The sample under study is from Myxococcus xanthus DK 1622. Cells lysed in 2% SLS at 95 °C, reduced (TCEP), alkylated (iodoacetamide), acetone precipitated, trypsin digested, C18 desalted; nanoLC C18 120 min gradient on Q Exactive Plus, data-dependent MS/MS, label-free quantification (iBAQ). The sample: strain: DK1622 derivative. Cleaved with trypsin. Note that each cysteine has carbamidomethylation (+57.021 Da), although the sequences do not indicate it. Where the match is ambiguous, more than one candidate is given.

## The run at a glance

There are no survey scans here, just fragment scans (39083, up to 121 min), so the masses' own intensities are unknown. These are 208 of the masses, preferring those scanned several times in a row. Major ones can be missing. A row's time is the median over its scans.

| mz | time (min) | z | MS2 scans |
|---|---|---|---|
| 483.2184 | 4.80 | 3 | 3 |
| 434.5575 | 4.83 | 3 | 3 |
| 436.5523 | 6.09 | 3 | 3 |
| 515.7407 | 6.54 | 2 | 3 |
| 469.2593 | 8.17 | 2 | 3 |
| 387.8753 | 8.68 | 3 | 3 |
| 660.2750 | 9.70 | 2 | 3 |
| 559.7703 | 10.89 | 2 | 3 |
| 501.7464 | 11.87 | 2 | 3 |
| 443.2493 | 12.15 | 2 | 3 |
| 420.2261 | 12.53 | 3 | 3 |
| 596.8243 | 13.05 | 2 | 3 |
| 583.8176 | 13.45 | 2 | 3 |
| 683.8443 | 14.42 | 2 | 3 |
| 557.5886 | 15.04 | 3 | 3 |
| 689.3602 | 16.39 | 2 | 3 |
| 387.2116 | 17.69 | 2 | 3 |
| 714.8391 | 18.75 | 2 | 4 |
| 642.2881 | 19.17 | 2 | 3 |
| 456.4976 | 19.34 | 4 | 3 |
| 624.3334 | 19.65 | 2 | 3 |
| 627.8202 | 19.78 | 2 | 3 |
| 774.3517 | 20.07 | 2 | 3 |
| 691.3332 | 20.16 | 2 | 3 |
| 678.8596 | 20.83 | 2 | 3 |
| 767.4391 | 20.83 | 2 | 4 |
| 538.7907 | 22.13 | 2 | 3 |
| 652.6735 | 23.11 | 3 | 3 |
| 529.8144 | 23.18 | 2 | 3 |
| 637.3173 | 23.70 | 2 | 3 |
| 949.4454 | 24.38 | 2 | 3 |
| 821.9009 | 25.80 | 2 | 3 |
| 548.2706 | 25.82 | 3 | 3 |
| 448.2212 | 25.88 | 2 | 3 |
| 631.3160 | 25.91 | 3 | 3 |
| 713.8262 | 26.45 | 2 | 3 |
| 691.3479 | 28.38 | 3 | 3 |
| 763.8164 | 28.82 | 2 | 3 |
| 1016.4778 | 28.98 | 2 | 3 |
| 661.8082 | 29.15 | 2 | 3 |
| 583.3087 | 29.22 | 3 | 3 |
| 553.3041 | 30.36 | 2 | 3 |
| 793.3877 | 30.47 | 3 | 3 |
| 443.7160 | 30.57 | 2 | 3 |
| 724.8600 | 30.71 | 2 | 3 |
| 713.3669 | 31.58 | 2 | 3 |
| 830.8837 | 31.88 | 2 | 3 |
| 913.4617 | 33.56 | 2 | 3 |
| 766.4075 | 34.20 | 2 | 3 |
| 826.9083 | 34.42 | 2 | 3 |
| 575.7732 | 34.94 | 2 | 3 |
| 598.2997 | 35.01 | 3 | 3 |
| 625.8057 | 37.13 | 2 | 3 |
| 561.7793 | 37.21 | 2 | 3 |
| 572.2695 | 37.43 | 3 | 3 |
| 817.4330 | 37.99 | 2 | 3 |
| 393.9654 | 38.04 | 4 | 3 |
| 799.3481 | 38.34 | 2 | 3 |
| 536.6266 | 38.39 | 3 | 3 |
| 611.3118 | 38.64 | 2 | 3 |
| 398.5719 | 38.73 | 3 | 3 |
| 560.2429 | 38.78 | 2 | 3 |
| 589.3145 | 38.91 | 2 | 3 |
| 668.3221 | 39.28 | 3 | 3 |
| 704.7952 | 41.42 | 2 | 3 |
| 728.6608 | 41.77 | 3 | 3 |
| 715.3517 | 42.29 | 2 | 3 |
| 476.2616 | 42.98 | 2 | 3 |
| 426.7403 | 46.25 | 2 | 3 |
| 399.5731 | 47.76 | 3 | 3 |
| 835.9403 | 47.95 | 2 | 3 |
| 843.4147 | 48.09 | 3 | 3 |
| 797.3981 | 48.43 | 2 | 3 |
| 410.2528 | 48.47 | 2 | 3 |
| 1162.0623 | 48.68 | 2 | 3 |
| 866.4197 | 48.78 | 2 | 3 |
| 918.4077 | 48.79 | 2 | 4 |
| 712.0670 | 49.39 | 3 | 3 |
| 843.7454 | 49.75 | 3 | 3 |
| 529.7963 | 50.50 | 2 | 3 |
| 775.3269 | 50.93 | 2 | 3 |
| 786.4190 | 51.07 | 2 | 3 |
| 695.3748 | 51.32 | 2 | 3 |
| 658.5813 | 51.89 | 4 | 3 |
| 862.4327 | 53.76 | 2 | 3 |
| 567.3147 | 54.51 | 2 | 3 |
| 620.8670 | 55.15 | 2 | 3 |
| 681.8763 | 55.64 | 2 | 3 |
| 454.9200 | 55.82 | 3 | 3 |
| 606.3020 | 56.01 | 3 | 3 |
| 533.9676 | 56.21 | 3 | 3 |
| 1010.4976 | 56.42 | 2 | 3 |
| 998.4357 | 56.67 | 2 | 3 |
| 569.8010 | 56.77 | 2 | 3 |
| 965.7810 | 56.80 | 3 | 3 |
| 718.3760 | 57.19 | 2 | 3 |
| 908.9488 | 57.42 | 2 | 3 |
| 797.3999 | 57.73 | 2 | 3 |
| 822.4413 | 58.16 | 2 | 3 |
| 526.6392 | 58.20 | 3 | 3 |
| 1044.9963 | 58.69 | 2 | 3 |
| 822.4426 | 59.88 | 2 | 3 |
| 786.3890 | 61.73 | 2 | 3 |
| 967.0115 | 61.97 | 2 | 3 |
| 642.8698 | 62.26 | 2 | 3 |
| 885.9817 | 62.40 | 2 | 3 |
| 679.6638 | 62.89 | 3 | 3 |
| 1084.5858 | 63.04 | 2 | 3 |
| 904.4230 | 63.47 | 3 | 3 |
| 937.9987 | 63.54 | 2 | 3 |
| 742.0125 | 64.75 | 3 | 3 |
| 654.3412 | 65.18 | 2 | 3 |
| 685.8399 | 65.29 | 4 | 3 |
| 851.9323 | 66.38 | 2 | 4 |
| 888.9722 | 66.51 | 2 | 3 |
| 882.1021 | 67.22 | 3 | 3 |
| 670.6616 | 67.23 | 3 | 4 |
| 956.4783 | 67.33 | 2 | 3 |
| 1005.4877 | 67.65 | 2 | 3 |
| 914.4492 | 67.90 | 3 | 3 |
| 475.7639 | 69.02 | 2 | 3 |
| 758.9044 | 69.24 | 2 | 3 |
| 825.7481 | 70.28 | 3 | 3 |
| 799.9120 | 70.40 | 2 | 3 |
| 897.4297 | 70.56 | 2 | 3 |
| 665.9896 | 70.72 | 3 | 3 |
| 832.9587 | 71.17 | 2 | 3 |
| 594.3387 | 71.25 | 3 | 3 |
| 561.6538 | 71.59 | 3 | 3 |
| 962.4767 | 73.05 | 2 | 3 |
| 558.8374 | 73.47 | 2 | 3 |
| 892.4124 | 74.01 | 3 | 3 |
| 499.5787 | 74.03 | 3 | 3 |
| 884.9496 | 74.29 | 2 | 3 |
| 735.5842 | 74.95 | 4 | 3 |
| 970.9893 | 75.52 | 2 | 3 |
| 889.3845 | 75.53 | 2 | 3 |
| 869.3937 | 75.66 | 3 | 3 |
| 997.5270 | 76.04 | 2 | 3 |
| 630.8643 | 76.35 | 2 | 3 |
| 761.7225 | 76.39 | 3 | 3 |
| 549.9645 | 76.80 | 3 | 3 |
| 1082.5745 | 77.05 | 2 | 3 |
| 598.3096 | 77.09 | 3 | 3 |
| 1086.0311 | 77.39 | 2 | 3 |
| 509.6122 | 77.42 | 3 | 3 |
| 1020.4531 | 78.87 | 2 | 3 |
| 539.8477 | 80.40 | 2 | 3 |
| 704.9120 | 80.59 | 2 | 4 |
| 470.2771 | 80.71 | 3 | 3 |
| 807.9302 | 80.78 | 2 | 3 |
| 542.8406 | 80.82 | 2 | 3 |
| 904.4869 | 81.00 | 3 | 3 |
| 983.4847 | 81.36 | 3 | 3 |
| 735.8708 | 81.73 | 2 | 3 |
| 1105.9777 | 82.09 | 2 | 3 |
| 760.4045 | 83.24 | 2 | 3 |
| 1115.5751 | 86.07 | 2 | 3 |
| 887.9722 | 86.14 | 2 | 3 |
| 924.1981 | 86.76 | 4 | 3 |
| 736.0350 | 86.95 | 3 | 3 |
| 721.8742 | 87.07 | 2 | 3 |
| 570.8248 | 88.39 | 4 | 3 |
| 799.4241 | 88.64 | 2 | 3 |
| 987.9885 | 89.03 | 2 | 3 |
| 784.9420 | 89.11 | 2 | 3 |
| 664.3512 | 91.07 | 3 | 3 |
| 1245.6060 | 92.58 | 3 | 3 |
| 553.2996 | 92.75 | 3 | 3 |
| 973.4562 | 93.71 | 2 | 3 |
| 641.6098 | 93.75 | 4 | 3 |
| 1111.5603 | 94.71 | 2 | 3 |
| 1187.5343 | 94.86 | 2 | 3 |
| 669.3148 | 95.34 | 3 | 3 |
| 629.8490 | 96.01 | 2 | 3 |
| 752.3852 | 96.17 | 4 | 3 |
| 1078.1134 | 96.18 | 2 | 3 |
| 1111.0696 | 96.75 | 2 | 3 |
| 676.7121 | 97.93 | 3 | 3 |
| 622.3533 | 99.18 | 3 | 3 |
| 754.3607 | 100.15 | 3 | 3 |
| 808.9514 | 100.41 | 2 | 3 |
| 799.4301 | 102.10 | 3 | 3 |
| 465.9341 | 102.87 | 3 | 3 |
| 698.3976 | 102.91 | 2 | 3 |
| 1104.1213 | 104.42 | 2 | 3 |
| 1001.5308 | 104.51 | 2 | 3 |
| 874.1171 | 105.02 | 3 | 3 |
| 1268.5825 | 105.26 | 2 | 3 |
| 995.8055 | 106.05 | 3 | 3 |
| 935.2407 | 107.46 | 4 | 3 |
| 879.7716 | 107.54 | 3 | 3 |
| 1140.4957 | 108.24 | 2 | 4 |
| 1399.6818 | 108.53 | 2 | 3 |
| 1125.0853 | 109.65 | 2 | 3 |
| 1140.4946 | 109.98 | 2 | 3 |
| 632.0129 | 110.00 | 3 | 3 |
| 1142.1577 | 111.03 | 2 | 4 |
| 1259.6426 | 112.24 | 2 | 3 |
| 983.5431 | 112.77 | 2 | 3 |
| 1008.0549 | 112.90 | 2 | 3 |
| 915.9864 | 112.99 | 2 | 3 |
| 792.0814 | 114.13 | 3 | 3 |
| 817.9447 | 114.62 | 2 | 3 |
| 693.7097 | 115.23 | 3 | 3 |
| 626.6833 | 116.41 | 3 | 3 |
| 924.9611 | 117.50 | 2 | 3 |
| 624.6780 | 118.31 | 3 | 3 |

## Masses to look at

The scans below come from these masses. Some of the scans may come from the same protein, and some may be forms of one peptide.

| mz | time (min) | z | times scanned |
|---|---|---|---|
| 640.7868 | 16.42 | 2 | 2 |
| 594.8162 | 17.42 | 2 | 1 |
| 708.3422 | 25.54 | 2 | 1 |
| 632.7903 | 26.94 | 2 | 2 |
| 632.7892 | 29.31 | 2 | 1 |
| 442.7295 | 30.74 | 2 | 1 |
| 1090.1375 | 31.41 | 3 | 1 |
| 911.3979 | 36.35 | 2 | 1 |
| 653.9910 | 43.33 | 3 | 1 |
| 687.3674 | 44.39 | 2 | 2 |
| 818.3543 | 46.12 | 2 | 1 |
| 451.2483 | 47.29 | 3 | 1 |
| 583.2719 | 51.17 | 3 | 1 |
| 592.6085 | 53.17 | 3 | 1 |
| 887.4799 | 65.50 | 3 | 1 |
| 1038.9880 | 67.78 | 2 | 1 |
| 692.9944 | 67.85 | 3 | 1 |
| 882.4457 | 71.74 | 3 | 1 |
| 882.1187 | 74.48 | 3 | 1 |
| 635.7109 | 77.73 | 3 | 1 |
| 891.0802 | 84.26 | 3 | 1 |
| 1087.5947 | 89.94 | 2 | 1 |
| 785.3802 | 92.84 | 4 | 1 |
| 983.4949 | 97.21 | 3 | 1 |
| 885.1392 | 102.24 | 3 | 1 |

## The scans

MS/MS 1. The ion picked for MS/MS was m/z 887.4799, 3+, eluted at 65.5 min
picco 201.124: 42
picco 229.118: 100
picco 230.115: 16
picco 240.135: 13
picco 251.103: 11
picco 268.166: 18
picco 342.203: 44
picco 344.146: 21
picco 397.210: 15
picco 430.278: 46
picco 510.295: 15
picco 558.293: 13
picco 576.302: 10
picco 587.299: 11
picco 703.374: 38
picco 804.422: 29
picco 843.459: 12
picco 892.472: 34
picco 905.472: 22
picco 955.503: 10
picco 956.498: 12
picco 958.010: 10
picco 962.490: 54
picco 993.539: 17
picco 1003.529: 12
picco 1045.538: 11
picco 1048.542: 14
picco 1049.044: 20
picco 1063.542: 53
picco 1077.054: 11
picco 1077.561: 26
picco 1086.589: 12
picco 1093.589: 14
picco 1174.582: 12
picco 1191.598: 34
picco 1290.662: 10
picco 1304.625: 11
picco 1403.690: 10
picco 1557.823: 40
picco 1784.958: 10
Candidate: VELFSVATQKPVAVQTGTTGTDGVVR
Estimated confidence: confident
Runners-up: none
From: Putative glutamine amidotransferase domain-containing protein (MXAN_5863, Q1D023)
Assignments:
a2	201.124
b2	229.118
internal TQ	230.115
internal PVA	268.166
b3	342.203
y4	430.278
b5-H2O	558.293
b5	576.302
y12-H2O++	587.299
y7	703.374
y8	804.422
y17++	843.459
y9	905.472
y19++	958.010
y10	962.490
y20++	993.539
y11-H2O	1045.538
y11	1063.542
y22++	1086.589
y12-NH3	1174.582
y12	1191.598
y13	1290.662
y16	1557.823

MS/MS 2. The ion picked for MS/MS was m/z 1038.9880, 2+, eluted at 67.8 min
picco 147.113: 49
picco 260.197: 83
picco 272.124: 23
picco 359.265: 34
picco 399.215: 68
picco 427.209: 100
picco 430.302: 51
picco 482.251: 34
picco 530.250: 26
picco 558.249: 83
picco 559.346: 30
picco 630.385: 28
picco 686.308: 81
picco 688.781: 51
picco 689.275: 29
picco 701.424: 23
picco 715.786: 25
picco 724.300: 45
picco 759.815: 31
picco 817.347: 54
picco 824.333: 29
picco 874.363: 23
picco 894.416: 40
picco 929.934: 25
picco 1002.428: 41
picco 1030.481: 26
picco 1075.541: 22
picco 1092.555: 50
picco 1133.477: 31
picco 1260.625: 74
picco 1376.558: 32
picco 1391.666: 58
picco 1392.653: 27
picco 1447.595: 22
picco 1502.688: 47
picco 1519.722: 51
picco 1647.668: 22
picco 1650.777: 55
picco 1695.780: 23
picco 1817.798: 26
Candidate: AFAHMQMGQMNEAAEAVLK
Estimated confidence: confident
Runners-up: none
From: Tetratricopeptide repeat protein (MXAN_4208, Q1D4P0)
Assignments:
y1	147.113
y2	260.197
internal EAA	272.124
y3	359.265
a4	399.215
b4	427.209
y4	430.302
b5	558.249
y5	559.346
y6	630.385
b6	686.308
b12++	688.781
y7	701.424
b13-NH3++	715.786
b13++	724.300
b14++	759.815
b7	817.347
b15++	824.333
b8	874.363
y16++	894.416
y17++	929.934
b9	1002.428
precursor-NH3++	1030.481
y10	1075.541
b10	1133.477
y12	1260.625
b12	1376.558
y13	1391.666
b13	1447.595
y14-NH3	1502.688
y14	1519.722
b15	1647.668
y15	1650.777

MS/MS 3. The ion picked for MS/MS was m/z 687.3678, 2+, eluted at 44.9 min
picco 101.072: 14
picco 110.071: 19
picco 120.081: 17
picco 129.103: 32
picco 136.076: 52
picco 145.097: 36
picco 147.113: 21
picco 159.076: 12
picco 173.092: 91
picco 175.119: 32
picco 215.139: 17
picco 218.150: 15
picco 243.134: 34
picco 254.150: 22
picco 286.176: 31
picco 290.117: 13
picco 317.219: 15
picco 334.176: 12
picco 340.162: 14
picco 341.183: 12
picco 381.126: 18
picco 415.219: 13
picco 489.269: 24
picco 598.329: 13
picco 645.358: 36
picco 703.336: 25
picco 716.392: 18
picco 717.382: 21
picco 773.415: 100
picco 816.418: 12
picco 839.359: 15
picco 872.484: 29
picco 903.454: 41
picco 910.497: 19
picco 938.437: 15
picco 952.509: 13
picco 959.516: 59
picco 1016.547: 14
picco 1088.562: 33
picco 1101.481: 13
Candidate: TALESVGAGVGDVAK
Estimated confidence: confident
Runners-up: none
From: Endoribonuclease L-PSP family protein (MXAN_1692, Q1DBM9)
Assignments:
y1-H2O	129.103
a2	145.097
y1	147.113
b2	173.092
internal LE-CO	215.139
y2	218.150
internal LE	243.134
b3	286.176
y3	317.219
b4	415.219
y5	489.269
y7	645.358
y8	716.392
y9	773.415
y10	872.484
y11	959.516
y12	1088.562

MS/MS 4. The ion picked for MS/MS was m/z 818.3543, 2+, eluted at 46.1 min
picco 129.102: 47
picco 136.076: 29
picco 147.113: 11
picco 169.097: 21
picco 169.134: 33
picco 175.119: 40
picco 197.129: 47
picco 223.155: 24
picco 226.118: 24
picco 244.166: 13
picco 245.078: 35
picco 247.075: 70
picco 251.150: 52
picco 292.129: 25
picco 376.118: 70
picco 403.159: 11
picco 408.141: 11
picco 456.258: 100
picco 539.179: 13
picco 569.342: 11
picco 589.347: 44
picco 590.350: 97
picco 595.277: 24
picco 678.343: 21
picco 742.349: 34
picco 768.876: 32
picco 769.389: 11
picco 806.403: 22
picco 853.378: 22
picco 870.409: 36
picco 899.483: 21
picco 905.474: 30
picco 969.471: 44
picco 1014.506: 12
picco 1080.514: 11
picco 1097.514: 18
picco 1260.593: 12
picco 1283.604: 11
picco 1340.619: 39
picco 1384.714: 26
Candidate: MDEYQVQFAEM[Oxidation]TK
Estimated confidence: confident
Runners-up: none
From: Tetratricopeptide repeat protein (MXAN_4208, Q1D4P0)
Assignments:
y1-H2O	129.102
imm Y	136.076
y1	147.113
b2	247.075
b3	376.118
internal DEY	408.141
b4	539.179
y5	595.277
y6-CH4SO	678.343
y6	742.349
y7-CH4SO	806.403
y7-NH3	853.378
y7	870.409
y8-CH4SO	905.474
y8	969.471
y9-NH3	1080.514
y10	1260.593
Likely co-fragmented peptide: VPVGPGDDCAVLPPSR (2+, m/z 818.41): y1 175.119, b2 197.129, y4 456.258, y5 569.342, y8 899.483, y9 1014.506, y12 1283.604, y13 1340.619

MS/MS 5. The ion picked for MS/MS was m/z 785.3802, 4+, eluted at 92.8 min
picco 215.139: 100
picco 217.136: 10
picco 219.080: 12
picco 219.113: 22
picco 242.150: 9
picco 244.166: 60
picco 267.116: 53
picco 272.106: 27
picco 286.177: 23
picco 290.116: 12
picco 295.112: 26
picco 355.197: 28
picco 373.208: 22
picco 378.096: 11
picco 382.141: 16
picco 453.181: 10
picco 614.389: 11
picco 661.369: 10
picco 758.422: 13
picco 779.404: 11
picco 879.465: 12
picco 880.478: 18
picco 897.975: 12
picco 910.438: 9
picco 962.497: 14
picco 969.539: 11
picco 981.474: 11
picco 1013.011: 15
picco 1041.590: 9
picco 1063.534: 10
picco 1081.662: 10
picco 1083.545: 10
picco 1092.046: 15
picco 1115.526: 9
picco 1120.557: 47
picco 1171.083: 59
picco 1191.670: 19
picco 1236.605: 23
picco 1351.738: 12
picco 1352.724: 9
Candidate: TLASMYMTGGTTEDAEKYFNEALKLEPK
Estimated confidence: confident
Runners-up: none
From: Tetratricopeptide repeat protein (MXAN_4208, Q1D4P0)
Assignments:
b2	215.139
internal SM	219.080
y2	244.166
internal MY-CO	267.116
internal ASM-H2O	272.106
b3	286.177
internal ASM	290.116
internal MY	295.112
b4-H2O	355.197
b4	373.208
internal SMY	382.141
internal ASMY	453.181
y5	614.389
y15++	897.975
y16++	962.497
y17++	1013.011
y9	1041.590
y18++	1063.534
y19-NH3++	1083.545
y19++	1092.046
y20++	1120.557
y21++	1171.083
y22++	1236.605
y11	1351.738

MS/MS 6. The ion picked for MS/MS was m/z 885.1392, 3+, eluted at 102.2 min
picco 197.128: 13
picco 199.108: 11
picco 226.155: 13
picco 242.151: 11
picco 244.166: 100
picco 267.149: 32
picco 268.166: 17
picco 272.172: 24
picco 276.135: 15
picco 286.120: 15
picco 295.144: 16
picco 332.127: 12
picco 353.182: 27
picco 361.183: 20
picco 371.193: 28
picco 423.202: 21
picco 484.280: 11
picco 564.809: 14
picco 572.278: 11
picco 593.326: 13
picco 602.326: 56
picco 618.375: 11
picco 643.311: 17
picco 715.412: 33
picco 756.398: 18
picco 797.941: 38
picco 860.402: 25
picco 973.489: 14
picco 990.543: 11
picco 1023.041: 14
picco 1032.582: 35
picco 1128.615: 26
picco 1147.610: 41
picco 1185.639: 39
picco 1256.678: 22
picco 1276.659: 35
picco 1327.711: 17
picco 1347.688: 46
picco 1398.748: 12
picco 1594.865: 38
Candidate: ATMPTLMEALPVAAAGPANLDAFKPR
Estimated confidence: probable
Runners-up: none
From: Putative glutamine amidotransferase domain-containing protein (MXAN_5863, Q1D023)
Assignments:
internal VAA	242.151
internal PVA	268.166
y2	272.172
a3	276.135
b3-H2O	286.120
internal MEA	332.127
y10++	564.809
internal PTLME	572.278
y11++	593.326
y5	618.375
internal PTLMEA	643.311
y16++	797.941
y10	1128.615
y11	1185.639
y12	1256.678
y13	1327.711
y14	1398.748
y16	1594.865
Likely co-fragmented peptide: FFQAEDFGLIGAIADR (2+, m/z 885.45): b2 295.144, y3 361.183, b3 423.202, y6 602.326, y7 715.412, y10 1032.582, y11 1147.610, y12 1276.659, y13 1347.688

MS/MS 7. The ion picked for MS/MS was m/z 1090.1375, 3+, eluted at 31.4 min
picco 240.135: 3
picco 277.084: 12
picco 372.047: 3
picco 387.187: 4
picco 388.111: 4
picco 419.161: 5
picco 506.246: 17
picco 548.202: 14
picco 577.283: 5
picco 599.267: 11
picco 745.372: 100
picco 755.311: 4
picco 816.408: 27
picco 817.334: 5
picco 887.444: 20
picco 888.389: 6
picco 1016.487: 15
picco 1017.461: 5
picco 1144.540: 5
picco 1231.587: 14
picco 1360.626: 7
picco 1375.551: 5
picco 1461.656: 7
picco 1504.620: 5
Candidate: none found

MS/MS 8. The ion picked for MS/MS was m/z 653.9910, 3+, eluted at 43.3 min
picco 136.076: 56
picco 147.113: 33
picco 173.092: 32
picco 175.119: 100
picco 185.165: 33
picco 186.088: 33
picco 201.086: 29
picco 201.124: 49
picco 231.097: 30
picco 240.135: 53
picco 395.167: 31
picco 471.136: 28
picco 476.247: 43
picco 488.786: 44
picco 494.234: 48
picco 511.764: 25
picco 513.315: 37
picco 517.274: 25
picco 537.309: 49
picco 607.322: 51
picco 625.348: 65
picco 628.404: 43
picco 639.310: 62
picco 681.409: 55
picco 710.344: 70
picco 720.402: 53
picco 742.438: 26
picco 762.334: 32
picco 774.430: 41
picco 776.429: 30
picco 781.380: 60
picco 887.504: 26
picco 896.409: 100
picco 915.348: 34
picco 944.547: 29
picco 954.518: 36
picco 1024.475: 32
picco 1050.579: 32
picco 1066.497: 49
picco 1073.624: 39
Candidate: ADHAVLLNTQDAAYATER selected as M+1
Estimated confidence: confident
Runners-up: none
From: Glycosyl transferase, group 1 family protein (MXAN_1042, Q1DDH0)
Assignments:
imm Y	136.076
internal AT	173.092
y1	175.119
internal TE	231.097
b4	395.167
y4	476.247
b5	494.234
b6	607.322
y5	639.310
y6	710.344
b7	720.402
y7	781.380
y8	896.409
y9	1024.475

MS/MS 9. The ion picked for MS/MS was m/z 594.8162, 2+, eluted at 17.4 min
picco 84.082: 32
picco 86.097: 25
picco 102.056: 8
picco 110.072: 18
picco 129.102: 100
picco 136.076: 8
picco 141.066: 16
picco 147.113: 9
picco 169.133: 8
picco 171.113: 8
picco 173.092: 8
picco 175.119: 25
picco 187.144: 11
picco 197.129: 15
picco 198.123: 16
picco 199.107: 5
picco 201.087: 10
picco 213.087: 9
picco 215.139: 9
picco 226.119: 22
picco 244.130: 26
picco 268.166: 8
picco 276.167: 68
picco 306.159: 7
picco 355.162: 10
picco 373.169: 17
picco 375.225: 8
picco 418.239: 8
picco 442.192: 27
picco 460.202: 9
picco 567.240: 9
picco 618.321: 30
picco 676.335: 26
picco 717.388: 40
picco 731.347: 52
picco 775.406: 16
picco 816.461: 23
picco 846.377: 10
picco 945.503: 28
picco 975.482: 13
Candidate: N[Deamidated]KEVVAEATAR
Estimated confidence: confident
Runners-up: none
From: Tetratricopeptide repeat protein (MXAN_4208, Q1D4P0)
Assignments:
imm K-NH3	84.082
imm E	102.056
y1	175.119
b2-H2O	226.119
b2	244.130
b3-H2O	355.162
b3	373.169
y4	418.239
y6	618.321
y7	717.388
y8	816.461
y9	945.503

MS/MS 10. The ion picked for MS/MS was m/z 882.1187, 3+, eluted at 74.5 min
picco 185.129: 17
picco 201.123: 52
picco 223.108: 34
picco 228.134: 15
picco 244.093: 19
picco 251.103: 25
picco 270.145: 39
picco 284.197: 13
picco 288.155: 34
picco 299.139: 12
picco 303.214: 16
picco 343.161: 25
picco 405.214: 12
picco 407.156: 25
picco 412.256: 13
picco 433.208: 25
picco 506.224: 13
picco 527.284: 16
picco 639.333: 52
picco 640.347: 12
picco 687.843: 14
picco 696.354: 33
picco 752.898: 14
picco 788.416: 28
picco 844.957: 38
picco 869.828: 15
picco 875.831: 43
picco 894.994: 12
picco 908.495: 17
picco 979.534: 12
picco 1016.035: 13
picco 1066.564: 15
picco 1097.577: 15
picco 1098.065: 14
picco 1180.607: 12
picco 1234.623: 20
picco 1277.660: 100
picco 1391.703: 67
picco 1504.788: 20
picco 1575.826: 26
Candidate: SLSYYDQVIAINPNSANTYLNKR
Estimated confidence: confident
Runners-up: none
From: Tetratricopeptide repeat protein (MXAN_4208, Q1D4P0)
Assignments:
internal IA	185.129
b2	201.123
internal SY-CO	223.108
internal QV	228.134
internal DQ	244.093
internal SY	251.103
b3-H2O	270.145
internal VIA	284.197
b3	288.155
y2	303.214
internal DQV	343.161
internal YDQ	407.156
internal QVIA	412.256
b4-H2O	433.208
internal YDQV	506.224
y11++	639.333
y12-NH3++	687.843
y12++	696.354
y13++	752.898
y14++	788.416
y15++	844.957
y7	908.495
y8	979.534
y18++	1016.035
y9	1066.564
y10	1180.607
y11	1277.660
y12	1391.703
y13	1504.788
y14	1575.826

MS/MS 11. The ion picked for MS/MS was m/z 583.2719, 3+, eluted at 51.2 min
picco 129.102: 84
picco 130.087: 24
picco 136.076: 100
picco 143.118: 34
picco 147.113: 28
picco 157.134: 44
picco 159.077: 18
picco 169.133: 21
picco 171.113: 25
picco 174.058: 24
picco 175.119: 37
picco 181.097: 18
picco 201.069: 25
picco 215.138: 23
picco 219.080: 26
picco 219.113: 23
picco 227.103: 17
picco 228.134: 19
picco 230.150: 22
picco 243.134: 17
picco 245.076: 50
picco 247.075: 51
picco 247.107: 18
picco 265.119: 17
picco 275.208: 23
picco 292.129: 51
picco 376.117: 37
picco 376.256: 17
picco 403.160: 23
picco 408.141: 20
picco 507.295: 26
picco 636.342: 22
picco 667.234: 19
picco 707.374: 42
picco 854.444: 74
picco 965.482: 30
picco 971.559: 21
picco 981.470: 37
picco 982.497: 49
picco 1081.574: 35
Relative to scan 4, the neutral mass is about 112.10 Da heavier. Recurring here: scan 4's b2, b3 and y1. Moved by the same mass: that scan's y5 to 707.374 (y6 here), y6 to 854.444 (y7 here), y7 to 982.497 (y8 here), y8 to 1081.574 (y9 here).
Candidate: MDEYQVQFAEMTKK
Estimated confidence: confident
Runners-up: none
From: Tetratricopeptide repeat protein (MXAN_4208, Q1D4P0)
Assignments:
y1-H2O	129.102
y1-NH3	130.087
imm Y	136.076
y1	147.113
a2	219.080
internal FA	219.113
internal QV	228.134
internal TK	230.150
internal DE	245.076
b2	247.075
y2	275.208
internal YQ	292.129
b3	376.117
y3	376.256
internal DEY	408.141
y4	507.295
y5	636.342
b5	667.234
y6	707.374
y7	854.444
y8-NH3	965.482
y8	982.497
y9	1081.574

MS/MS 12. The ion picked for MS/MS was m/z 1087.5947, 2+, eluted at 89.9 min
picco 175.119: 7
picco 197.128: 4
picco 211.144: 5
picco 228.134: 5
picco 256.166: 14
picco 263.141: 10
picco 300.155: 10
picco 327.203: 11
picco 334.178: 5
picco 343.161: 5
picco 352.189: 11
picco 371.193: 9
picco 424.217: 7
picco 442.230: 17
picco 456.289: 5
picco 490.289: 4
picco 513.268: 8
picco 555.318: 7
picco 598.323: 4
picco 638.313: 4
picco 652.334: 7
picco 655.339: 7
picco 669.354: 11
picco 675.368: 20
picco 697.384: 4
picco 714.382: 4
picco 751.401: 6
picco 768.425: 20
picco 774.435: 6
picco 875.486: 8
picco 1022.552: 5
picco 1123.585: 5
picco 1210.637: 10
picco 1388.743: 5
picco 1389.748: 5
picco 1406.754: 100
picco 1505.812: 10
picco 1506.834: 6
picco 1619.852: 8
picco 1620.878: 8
Candidate: AALADLNVPVSTFTVGQETLK
Estimated confidence: confident
Runners-up: none
From: Putative glutamine amidotransferase domain-containing protein (MXAN_5863, Q1D023)
Assignments:
internal VP	197.128
internal LN	228.134
b3	256.166
internal LAD	300.155
b4	327.203
internal DLN	343.161
internal ALAD	371.193
b5-H2O	424.217
b5	442.230
y4	490.289
b6	555.318
b7-NH3	652.334
b7	669.354
y6	675.368
b8-NH3	751.401
b8	768.425
y7	774.435
y8	875.486
y9	1022.552
y11	1210.637
y13-H2O	1388.743
y13-H2O isotope	1389.748
y13	1406.754
y14	1505.812
y15	1619.852

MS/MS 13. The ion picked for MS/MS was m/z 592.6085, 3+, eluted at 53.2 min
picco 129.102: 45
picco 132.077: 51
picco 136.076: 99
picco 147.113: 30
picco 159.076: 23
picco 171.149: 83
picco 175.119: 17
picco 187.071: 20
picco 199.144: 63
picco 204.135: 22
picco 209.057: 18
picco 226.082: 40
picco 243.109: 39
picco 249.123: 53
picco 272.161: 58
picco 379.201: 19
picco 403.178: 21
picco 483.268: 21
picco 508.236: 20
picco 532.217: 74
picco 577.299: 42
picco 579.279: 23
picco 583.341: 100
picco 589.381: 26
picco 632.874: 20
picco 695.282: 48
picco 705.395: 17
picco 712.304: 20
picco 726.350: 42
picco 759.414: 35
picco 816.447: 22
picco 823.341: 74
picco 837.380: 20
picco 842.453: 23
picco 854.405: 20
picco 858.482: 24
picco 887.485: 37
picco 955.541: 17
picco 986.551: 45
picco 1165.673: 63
Candidate: RMDEYQVQFAEMTK
Estimated confidence: confident
Runners-up: none
From: Tetratricopeptide repeat protein (MXAN_4208, Q1D4P0)
Assignments:
y1-H2O	129.102
imm Y	136.076
y1	147.113
y3	379.201
b3	403.178
b4	532.217
y5	579.279
b5	695.282
y6	726.350
b6	823.341
y7-NH3	837.380
y7	854.405
Likely co-fragmented peptide: NQSALVPILHKPFEGK (3+, m/z 593.34): y2 204.135, b2 243.109, y5 577.299, y6 705.395, y7 842.453, y8 955.541, y10 1165.673

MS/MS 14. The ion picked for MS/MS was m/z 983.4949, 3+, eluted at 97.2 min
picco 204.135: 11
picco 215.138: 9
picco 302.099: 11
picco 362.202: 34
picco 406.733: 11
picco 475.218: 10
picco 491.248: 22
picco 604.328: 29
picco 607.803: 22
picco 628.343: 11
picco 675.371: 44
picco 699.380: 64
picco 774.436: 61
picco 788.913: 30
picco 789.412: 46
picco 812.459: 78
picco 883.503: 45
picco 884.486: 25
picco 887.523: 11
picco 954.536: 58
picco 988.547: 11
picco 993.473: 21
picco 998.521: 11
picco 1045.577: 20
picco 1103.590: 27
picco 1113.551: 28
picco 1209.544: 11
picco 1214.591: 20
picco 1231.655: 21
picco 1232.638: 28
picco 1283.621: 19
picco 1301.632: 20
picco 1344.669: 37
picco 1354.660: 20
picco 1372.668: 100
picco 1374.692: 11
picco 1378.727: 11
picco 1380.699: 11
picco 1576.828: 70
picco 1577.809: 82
Candidate: no confident match

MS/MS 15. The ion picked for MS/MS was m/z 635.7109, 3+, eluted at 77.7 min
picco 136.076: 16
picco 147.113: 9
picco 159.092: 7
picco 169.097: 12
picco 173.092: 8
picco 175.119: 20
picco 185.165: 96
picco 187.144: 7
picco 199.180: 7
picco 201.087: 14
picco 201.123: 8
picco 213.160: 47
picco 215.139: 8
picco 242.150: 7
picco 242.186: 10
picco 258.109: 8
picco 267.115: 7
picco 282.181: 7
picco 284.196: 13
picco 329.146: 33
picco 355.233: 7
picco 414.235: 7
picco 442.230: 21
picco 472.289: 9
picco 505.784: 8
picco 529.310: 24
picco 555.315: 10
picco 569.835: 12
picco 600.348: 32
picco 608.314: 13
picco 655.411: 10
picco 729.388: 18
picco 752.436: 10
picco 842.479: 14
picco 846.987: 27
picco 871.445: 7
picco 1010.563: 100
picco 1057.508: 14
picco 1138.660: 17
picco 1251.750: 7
Candidate: LVAEQLLKPALEAGPSLR
Estimated confidence: confident
Runners-up: none
From: Transcriptional regulator, LysR family (MXAN_0784, Q1DE75)
Assignments:
internal PA	169.097
internal AE-CO	173.092
y1	175.119
a2	185.165
internal AE	201.087
internal SL	201.123
b2	213.160
internal QL	242.150
internal LK	242.186
internal EQ	258.109
internal PAL	282.181
b3	284.196
internal AEQ	329.146
internal QLL	355.233
internal AEQL	442.230
y4	472.289
y10++	505.784
y5	529.310
y11++	569.835
y6	600.348
y7	729.388
y8	842.479
y16++	846.987
y10	1010.563
y11	1138.660
y12	1251.750

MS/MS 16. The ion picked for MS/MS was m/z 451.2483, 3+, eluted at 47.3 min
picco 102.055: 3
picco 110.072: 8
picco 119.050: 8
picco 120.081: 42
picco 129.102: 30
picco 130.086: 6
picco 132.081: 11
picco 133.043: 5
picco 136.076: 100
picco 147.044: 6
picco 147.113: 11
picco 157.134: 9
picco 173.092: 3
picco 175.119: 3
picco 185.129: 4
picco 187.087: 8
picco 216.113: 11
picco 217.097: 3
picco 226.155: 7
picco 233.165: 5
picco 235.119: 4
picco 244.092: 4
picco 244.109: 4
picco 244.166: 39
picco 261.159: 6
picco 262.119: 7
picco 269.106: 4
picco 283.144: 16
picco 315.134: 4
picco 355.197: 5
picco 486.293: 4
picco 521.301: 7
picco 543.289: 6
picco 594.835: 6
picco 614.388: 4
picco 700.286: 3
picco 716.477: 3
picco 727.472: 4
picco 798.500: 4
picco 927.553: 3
Candidate: YFNEALKLEPK
Estimated confidence: confident
Runners-up: none
From: Tetratricopeptide repeat protein (MXAN_4208, Q1D4P0)
Assignments:
imm E	102.055
imm F	120.081
y1-H2O	129.102
y1-NH3	130.086
imm Y	136.076
y1	147.113
internal AL-CO	157.134
internal AL	185.129
y2-H2O	226.155
internal NE	244.092
y2	244.166
internal FN	262.119
a2	283.144
y3-H2O	355.197
y4	486.293
y9++	521.301
y10++	594.835
y5	614.388
y6	727.472
y8	927.553

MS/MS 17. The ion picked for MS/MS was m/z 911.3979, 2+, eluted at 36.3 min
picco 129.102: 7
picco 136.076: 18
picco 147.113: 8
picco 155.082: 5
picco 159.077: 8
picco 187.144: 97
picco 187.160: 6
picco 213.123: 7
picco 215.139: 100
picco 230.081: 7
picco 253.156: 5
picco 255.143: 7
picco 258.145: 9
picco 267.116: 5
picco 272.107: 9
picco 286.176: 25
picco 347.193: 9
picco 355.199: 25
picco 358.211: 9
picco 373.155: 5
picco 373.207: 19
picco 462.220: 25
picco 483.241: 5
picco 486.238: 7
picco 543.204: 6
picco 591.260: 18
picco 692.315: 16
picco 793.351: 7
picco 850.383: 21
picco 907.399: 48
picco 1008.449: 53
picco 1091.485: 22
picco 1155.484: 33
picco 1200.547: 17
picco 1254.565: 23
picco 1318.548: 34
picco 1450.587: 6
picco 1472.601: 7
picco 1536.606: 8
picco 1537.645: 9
Compared with scan 5, the neutral mass is about 1316.71 Da lighter. Shared peaks include that scan's b2, b3 and b4.
Candidate: TLASMYM[Oxidation]TGGTTEDAEK
Estimated confidence: confident
Runners-up: none
From: Tetratricopeptide repeat protein (MXAN_4208, Q1D4P0)
Assignments:
y1-H2O	129.102
imm Y	136.076
y1	147.113
internal AS	159.077
a2	187.144
b2	215.139
y2-H2O	258.145
b3	286.176
y3	347.193
b4-H2O	355.199
b4	373.207
y4	462.220
b5-H2O	486.238
y5	591.260
y6	692.315
y7	793.351
y8	850.383
y9	907.399
y10	1008.449
y11-CH4SO	1091.485
y11	1155.484
y12	1318.548
y14	1536.606

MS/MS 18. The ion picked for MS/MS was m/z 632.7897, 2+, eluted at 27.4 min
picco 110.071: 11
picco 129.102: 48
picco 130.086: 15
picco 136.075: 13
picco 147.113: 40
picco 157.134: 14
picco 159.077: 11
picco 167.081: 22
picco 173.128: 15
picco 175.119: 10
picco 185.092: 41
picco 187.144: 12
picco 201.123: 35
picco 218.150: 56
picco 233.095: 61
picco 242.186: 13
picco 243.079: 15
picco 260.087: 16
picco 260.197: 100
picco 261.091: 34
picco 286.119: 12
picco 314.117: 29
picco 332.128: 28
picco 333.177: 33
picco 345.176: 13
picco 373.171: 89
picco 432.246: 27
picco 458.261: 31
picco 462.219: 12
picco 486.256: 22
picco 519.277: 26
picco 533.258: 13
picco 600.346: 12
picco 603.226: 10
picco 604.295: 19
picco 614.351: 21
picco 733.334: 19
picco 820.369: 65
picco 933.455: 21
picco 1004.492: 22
Candidate: EMALSEAAEN[Deamidated]AK
Estimated confidence: confident
Runners-up: none
From: Tetratricopeptide repeat protein (MXAN_4208, Q1D4P0)
Assignments:
y1-H2O	129.102
y1-NH3	130.086
y1	147.113
y2-NH3	201.123
y2	218.150
a2	233.095
b2-H2O	243.079
b2	261.091
b3-H2O	314.117
b3	332.128
y3	333.177
y4	462.219
y5	533.258
y6	604.295
y7	733.334
y8	820.369
y9	933.455
y10	1004.492

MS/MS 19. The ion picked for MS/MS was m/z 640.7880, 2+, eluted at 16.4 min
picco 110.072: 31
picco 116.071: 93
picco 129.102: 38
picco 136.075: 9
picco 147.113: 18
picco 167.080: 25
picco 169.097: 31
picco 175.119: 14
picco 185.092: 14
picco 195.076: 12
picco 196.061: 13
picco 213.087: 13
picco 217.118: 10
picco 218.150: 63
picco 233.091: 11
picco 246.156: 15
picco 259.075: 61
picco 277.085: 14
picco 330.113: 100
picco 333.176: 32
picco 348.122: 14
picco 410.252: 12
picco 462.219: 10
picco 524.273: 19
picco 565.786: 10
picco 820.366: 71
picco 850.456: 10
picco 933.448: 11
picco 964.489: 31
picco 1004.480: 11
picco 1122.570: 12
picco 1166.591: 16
Compared with scan 18, the neutral mass is about 16.00 Da heavier. Recurring here: that scan's y1, y2, y3, y4, y8, y9 and y10. Moved by the same mass: that scan's b2 to 277.085, b3 to 348.122.
Candidate: EM[Oxidation]ALSEAAEN[Deamidated]AK
Estimated confidence: confident
Runners-up: none
From: Tetratricopeptide repeat protein (MXAN_4208, Q1D4P0)
Assignments:
y1-H2O	129.102
y1	147.113
b2-CH4SO	213.087
y2	218.150
b2-H2O	259.075
b2	277.085
b3-H2O	330.113
y3	333.176
b3	348.122
y4	462.219
y8	820.366
y9	933.448
y10	1004.480

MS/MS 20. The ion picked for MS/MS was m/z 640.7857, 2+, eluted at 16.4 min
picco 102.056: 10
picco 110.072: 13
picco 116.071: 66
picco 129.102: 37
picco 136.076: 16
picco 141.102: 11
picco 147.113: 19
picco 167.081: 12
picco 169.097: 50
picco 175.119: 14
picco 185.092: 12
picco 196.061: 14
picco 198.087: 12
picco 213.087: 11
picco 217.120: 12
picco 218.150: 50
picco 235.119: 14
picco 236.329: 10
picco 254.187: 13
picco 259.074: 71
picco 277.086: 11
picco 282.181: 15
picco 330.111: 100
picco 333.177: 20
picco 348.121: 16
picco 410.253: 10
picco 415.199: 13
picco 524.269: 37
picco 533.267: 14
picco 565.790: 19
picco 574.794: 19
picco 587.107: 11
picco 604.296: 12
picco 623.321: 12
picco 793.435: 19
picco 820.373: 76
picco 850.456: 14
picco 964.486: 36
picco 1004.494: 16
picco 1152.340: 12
The same precursor as scan 19 and at about the same time. The peaks in common include that scan's b2, b3, y1, y2, y3, y8 and y10.
Candidate: EM[Oxidation]ALSEAAEN[Deamidated]AK
Estimated confidence: confident
Runners-up: none
From: Tetratricopeptide repeat protein (MXAN_4208, Q1D4P0)
Assignments:
a1	102.056
y1-H2O	129.102
y1	147.113
b2-CH4SO	213.087
y2	218.150
b2-H2O	259.074
b2	277.086
b3-H2O	330.111
y3	333.177
b3	348.121
y5	533.267
y6	604.296
y8	820.373
y10	1004.494

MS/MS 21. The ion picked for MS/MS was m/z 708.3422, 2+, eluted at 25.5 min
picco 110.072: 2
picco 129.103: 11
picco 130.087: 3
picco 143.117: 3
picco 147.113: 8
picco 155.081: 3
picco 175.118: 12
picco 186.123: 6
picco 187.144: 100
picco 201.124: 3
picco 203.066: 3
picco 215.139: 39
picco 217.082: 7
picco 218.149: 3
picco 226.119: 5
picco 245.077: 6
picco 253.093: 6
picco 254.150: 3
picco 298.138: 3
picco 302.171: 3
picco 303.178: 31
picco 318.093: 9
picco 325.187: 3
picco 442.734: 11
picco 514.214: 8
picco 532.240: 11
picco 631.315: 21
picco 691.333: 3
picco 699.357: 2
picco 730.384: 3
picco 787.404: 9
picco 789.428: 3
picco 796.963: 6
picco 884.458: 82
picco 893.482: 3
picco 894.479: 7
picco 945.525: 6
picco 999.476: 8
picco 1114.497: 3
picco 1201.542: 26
Candidate: TLSDDPGVVNDQR
Estimated confidence: confident
Runners-up: none
From: Putative glutamine amidotransferase domain-containing protein (MXAN_5863, Q1D023)
Assignments:
internal PG	155.081
y1	175.118
a2	187.144
internal LS	201.124
internal SD	203.066
b2	215.139
internal PGV	254.150
b3	302.171
y2	303.178
internal SDD	318.093
y8++	442.734
b5-H2O	514.214
y5	631.315
y6	730.384
y7	787.404
y8	884.458
y9	999.476
y11	1201.542

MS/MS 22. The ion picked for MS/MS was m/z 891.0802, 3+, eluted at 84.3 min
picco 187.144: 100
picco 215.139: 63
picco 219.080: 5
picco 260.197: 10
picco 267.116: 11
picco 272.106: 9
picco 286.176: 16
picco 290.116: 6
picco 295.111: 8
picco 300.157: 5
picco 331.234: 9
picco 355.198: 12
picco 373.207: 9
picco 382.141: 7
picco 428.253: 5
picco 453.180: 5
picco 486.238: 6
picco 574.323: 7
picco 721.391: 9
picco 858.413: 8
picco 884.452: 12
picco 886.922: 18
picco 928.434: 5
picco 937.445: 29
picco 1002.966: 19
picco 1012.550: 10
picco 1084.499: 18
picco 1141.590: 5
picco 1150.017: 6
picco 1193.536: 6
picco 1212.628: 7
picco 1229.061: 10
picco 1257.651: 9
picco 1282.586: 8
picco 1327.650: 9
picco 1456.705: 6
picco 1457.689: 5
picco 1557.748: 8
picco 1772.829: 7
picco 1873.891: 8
Relative to scan 5, this peptide measures about 467.27 Da lighter. Recurring here: scan 5's b2, b3 and b4. Moved by the same mass, divided by the ion's charge: that scan's y9 to 574.323 (y5 here), y11 to 884.452 (y7 here), y19++ to 858.413 (y15++ here), y20++ to 886.922 (y16++ here), y21++ to 937.445 (y17++ here).
Candidate: TLASMYMTGGTTEDAEKYFNEALK
Estimated confidence: confident
Runners-up: none
From: Tetratricopeptide repeat protein (MXAN_4208, Q1D4P0)
Assignments:
a2	187.144
b2	215.139
internal SM	219.080
y2	260.197
internal MY-CO	267.116
internal ASM-H2O	272.106
b3	286.176
internal ASM	290.116
internal MY	295.111
y3	331.234
b4-H2O	355.198
b4	373.207
internal SMY	382.141
internal ASMY	453.180
b5-H2O	486.238
y5	574.323
y6	721.391
y15++	858.413
y7	884.452
y16++	886.922
y17-H2O++	928.434
y17++	937.445
y18++	1002.966
y8	1012.550
y19++	1084.499
y9	1141.590
y20++	1150.017
y21++	1193.536
y10	1212.628
y22++	1229.061
y11	1327.650
y12	1456.705
y13	1557.748
y16	1772.829
y17	1873.891

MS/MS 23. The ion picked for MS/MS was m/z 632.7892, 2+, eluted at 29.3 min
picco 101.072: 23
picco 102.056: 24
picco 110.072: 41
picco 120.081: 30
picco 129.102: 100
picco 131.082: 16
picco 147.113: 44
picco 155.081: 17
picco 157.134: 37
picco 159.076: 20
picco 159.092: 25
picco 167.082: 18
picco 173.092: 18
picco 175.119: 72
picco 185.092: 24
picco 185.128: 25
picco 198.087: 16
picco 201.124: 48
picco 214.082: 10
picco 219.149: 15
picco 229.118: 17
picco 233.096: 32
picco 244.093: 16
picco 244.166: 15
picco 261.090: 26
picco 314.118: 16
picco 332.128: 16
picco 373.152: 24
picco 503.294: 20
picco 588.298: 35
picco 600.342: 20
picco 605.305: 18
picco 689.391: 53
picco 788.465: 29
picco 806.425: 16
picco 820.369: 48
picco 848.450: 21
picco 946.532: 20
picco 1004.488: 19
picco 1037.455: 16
Candidate: EMALSEAAEN[Deamidated]AK
Estimated confidence: possible
Runners-up: none
From: Tetratricopeptide repeat protein (MXAN_4208, Q1D4P0), if the peptide is right
Assignments:
a1	102.056
y1-H2O	129.102
y1	147.113
y2-NH3	201.124
a2	233.096
b2	261.090
b3-H2O	314.118
b3	332.128
y8	820.369
y10	1004.488

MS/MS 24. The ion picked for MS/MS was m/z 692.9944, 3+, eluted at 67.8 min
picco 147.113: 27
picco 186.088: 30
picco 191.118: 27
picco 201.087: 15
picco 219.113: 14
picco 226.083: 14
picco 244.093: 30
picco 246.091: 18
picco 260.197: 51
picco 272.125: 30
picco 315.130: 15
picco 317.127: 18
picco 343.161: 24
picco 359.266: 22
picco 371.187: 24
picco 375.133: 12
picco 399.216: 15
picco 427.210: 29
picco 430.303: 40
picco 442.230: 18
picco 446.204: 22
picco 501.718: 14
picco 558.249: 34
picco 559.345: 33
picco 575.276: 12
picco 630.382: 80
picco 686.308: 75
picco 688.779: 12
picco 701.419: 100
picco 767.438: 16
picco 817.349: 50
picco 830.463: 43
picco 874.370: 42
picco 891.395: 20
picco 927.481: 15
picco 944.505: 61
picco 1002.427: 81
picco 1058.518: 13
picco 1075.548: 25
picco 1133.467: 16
Same neutral mass as scan 2, at another charge and at about the same time. Recurring here: scan 2's y1, y2, y3, y4, y5, y6, y7 and y10.
Candidate: AFAHMQMGQMNEAAEAVLK
Estimated confidence: confident
Runners-up: none
From: Tetratricopeptide repeat protein (MXAN_4208, Q1D4P0)
Assignments:
y1	147.113
internal GQ	186.088
a2	191.118
internal EA	201.087
b2	219.113
internal NE-H2O	226.083
internal NE	244.093
internal MN	246.091
y2	260.197
internal EAA	272.125
internal NEA	315.130
internal QMG	317.127
internal AAEA	343.161
y3	359.266
internal MNE	375.133
a4	399.216
b4	427.210
y4	430.303
b9++	501.718
b5	558.249
y5	559.345
y6	630.382
b6	686.308
b12++	688.779
y7	701.419
b7	817.349
y8	830.463
b8	874.370
y9-NH3	927.481
y9	944.505
b9	1002.427
y10-NH3	1058.518
y10	1075.548
b10	1133.467

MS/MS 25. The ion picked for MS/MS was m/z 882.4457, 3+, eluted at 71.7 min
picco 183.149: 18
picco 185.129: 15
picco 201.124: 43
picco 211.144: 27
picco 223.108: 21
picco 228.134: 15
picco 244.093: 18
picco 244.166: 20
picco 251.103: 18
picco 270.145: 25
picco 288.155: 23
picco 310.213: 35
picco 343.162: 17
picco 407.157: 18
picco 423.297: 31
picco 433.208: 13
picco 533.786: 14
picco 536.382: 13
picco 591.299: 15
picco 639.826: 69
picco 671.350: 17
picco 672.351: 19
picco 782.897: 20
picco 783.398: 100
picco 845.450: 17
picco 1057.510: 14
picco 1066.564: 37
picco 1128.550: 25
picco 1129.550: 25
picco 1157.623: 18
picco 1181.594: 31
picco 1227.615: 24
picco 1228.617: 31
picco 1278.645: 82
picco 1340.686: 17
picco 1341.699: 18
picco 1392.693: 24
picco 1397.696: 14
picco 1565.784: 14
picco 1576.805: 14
Against scan 10, the neutral mass is about 0.98 Da heavier. Recurring here: that scan's b2, b3 and y9. Shifted by that mass, divided by the ion's charge: that scan's y10 to 1181.594, y11 to 1278.645, y11++ to 639.826, y12 to 1392.693, y14 to 1576.805.
Candidate: SLSYYDQVIAINPN[Deamidated]SANTYLNKR
Estimated confidence: probable
Runners-up: none
From: Tetratricopeptide repeat protein (MXAN_4208, Q1D4P0)
Assignments:
internal IA	185.129
b2	201.124
internal SY-CO	223.108
internal QV	228.134
internal DQ	244.093
internal SY	251.103
b3-H2O	270.145
b3	288.155
internal DQV	343.162
internal YDQ	407.157
b4-H2O	433.208
y9++	533.786
y10++	591.299
y11++	639.826
y15++	845.450
y9	1066.564
y10	1181.594
y11	1278.645
y12	1392.693
y14	1576.805

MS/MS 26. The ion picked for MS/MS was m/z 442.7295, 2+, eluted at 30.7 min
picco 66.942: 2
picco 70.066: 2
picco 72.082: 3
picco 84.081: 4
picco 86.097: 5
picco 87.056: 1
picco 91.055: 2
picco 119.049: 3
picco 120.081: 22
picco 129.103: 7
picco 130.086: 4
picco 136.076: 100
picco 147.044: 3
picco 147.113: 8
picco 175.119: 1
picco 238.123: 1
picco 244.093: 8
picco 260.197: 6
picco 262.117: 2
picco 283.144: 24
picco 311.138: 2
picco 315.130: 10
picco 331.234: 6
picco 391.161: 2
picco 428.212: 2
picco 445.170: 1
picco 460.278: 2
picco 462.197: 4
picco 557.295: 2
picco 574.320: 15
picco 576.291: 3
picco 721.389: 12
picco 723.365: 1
Relative to scan 16, this peptide measures about 467.28 Da lighter. Recurring here: scan 16's y1. Moved by the same mass: scan 16's y6 to 260.197 (y2 here), y8 to 460.278 (y4 here).
Candidate: YFNEALK
Estimated confidence: confident
Runners-up: none
From: Tetratricopeptide repeat protein (MXAN_4208, Q1D4P0)
Assignments:
imm K-NH3	84.081
imm L/I	86.097
imm N	87.056
imm F	120.081
y1-H2O	129.103
y1-NH3	130.086
imm Y	136.076
y1	147.113
internal NE	244.093
y2	260.197
internal FN	262.117
a2	283.144
b2	311.138
internal NEA	315.130
y3	331.234
internal FNE	391.161
internal NEAL	428.212
y4	460.278
internal FNEA	462.197
y5-NH3	557.295
y5	574.320
y6	721.389

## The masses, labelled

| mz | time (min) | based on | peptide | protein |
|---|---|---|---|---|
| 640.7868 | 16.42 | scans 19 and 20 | EM[Oxidation]ALSEAAEN[Deamidated]AK | Tetratricopeptide repeat protein (Q1D4P0) |
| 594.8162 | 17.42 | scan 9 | N[Deamidated]KEVVAEATAR | Tetratricopeptide repeat protein (Q1D4P0) |
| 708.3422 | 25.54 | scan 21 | TLSDDPGVVNDQR | Putative glutamine amidotransferase domain-containing protein (Q1D023) |
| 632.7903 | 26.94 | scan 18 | EMALSEAAEN[Deamidated]AK | Tetratricopeptide repeat protein (Q1D4P0) |
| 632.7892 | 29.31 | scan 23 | EMALSEAAEN[Deamidated]AK (only a guess) | Tetratricopeptide repeat protein (Q1D4P0), if the peptide is right |
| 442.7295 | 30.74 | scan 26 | YFNEALK | Tetratricopeptide repeat protein (Q1D4P0) |
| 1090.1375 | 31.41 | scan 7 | unknown | - |
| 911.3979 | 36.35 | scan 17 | TLASMYM[Oxidation]TGGTTEDAEK | Tetratricopeptide repeat protein (Q1D4P0) |
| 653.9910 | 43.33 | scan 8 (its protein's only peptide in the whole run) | ADHAVLLNTQDAAYATER selected as M+1 | Glycosyl transferase, group 1 family protein (Q1DDH0) (rests on one peptide) |
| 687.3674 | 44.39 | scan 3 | TALESVGAGVGDVAK | Endoribonuclease L-PSP family protein (Q1DBM9) |
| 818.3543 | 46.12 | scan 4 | MDEYQVQFAEM[Oxidation]TK | Tetratricopeptide repeat protein (Q1D4P0) |
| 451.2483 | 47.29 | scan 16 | YFNEALKLEPK | Tetratricopeptide repeat protein (Q1D4P0) |
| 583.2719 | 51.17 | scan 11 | MDEYQVQFAEMTKK | Tetratricopeptide repeat protein (Q1D4P0) |
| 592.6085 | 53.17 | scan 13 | RMDEYQVQFAEMTK | Tetratricopeptide repeat protein (Q1D4P0) |
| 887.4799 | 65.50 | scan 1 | VELFSVATQKPVAVQTGTTGTDGVVR | Putative glutamine amidotransferase domain-containing protein (Q1D023) |
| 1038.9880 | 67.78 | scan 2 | AFAHMQMGQMNEAAEAVLK | Tetratricopeptide repeat protein (Q1D4P0) |
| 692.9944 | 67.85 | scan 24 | AFAHMQMGQMNEAAEAVLK | Tetratricopeptide repeat protein (Q1D4P0) |
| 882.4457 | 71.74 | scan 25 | SLSYYDQVIAINPN[Deamidated]SANTYLNKR | Tetratricopeptide repeat protein (Q1D4P0) |
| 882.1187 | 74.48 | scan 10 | SLSYYDQVIAINPNSANTYLNKR | Tetratricopeptide repeat protein (Q1D4P0) |
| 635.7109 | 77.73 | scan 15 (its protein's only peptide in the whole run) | LVAEQLLKPALEAGPSLR | Transcriptional regulator, LysR family (Q1DE75) (rests on one peptide) |
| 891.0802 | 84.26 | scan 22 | TLASMYMTGGTTEDAEKYFNEALK | Tetratricopeptide repeat protein (Q1D4P0) |
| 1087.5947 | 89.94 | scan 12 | AALADLNVPVSTFTVGQETLK | Putative glutamine amidotransferase domain-containing protein (Q1D023) |
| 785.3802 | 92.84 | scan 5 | TLASMYMTGGTTEDAEKYFNEALKLEPK | Tetratricopeptide repeat protein (Q1D4P0) |
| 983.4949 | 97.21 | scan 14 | unknown | - |
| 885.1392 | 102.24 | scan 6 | ATMPTLMEALPVAAAGPANLDAFKPR | Putative glutamine amidotransferase domain-containing protein (Q1D023) |

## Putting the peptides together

- Scans 1, 6, 12 and 21: 4 peptides of Putative glutamine amidotransferase domain-containing protein (MXAN_5863, Q1D023). These scans cover residues 199-219, 360-372, 440-465 and 617-642 of its 759 residues.
- Scans 2, 4, 5, 9, 10, 11, 13, 16, 17, 18, 19, 20, 22, 24, 25 and 26: 12 peptides of Tetratricopeptide repeat protein (MXAN_4208, Q1D4P0). These scans cover residues 71-89, 106-133, 166-188, 203-225 and 232-246 of its 261 residues. Scan 23 may belong here too.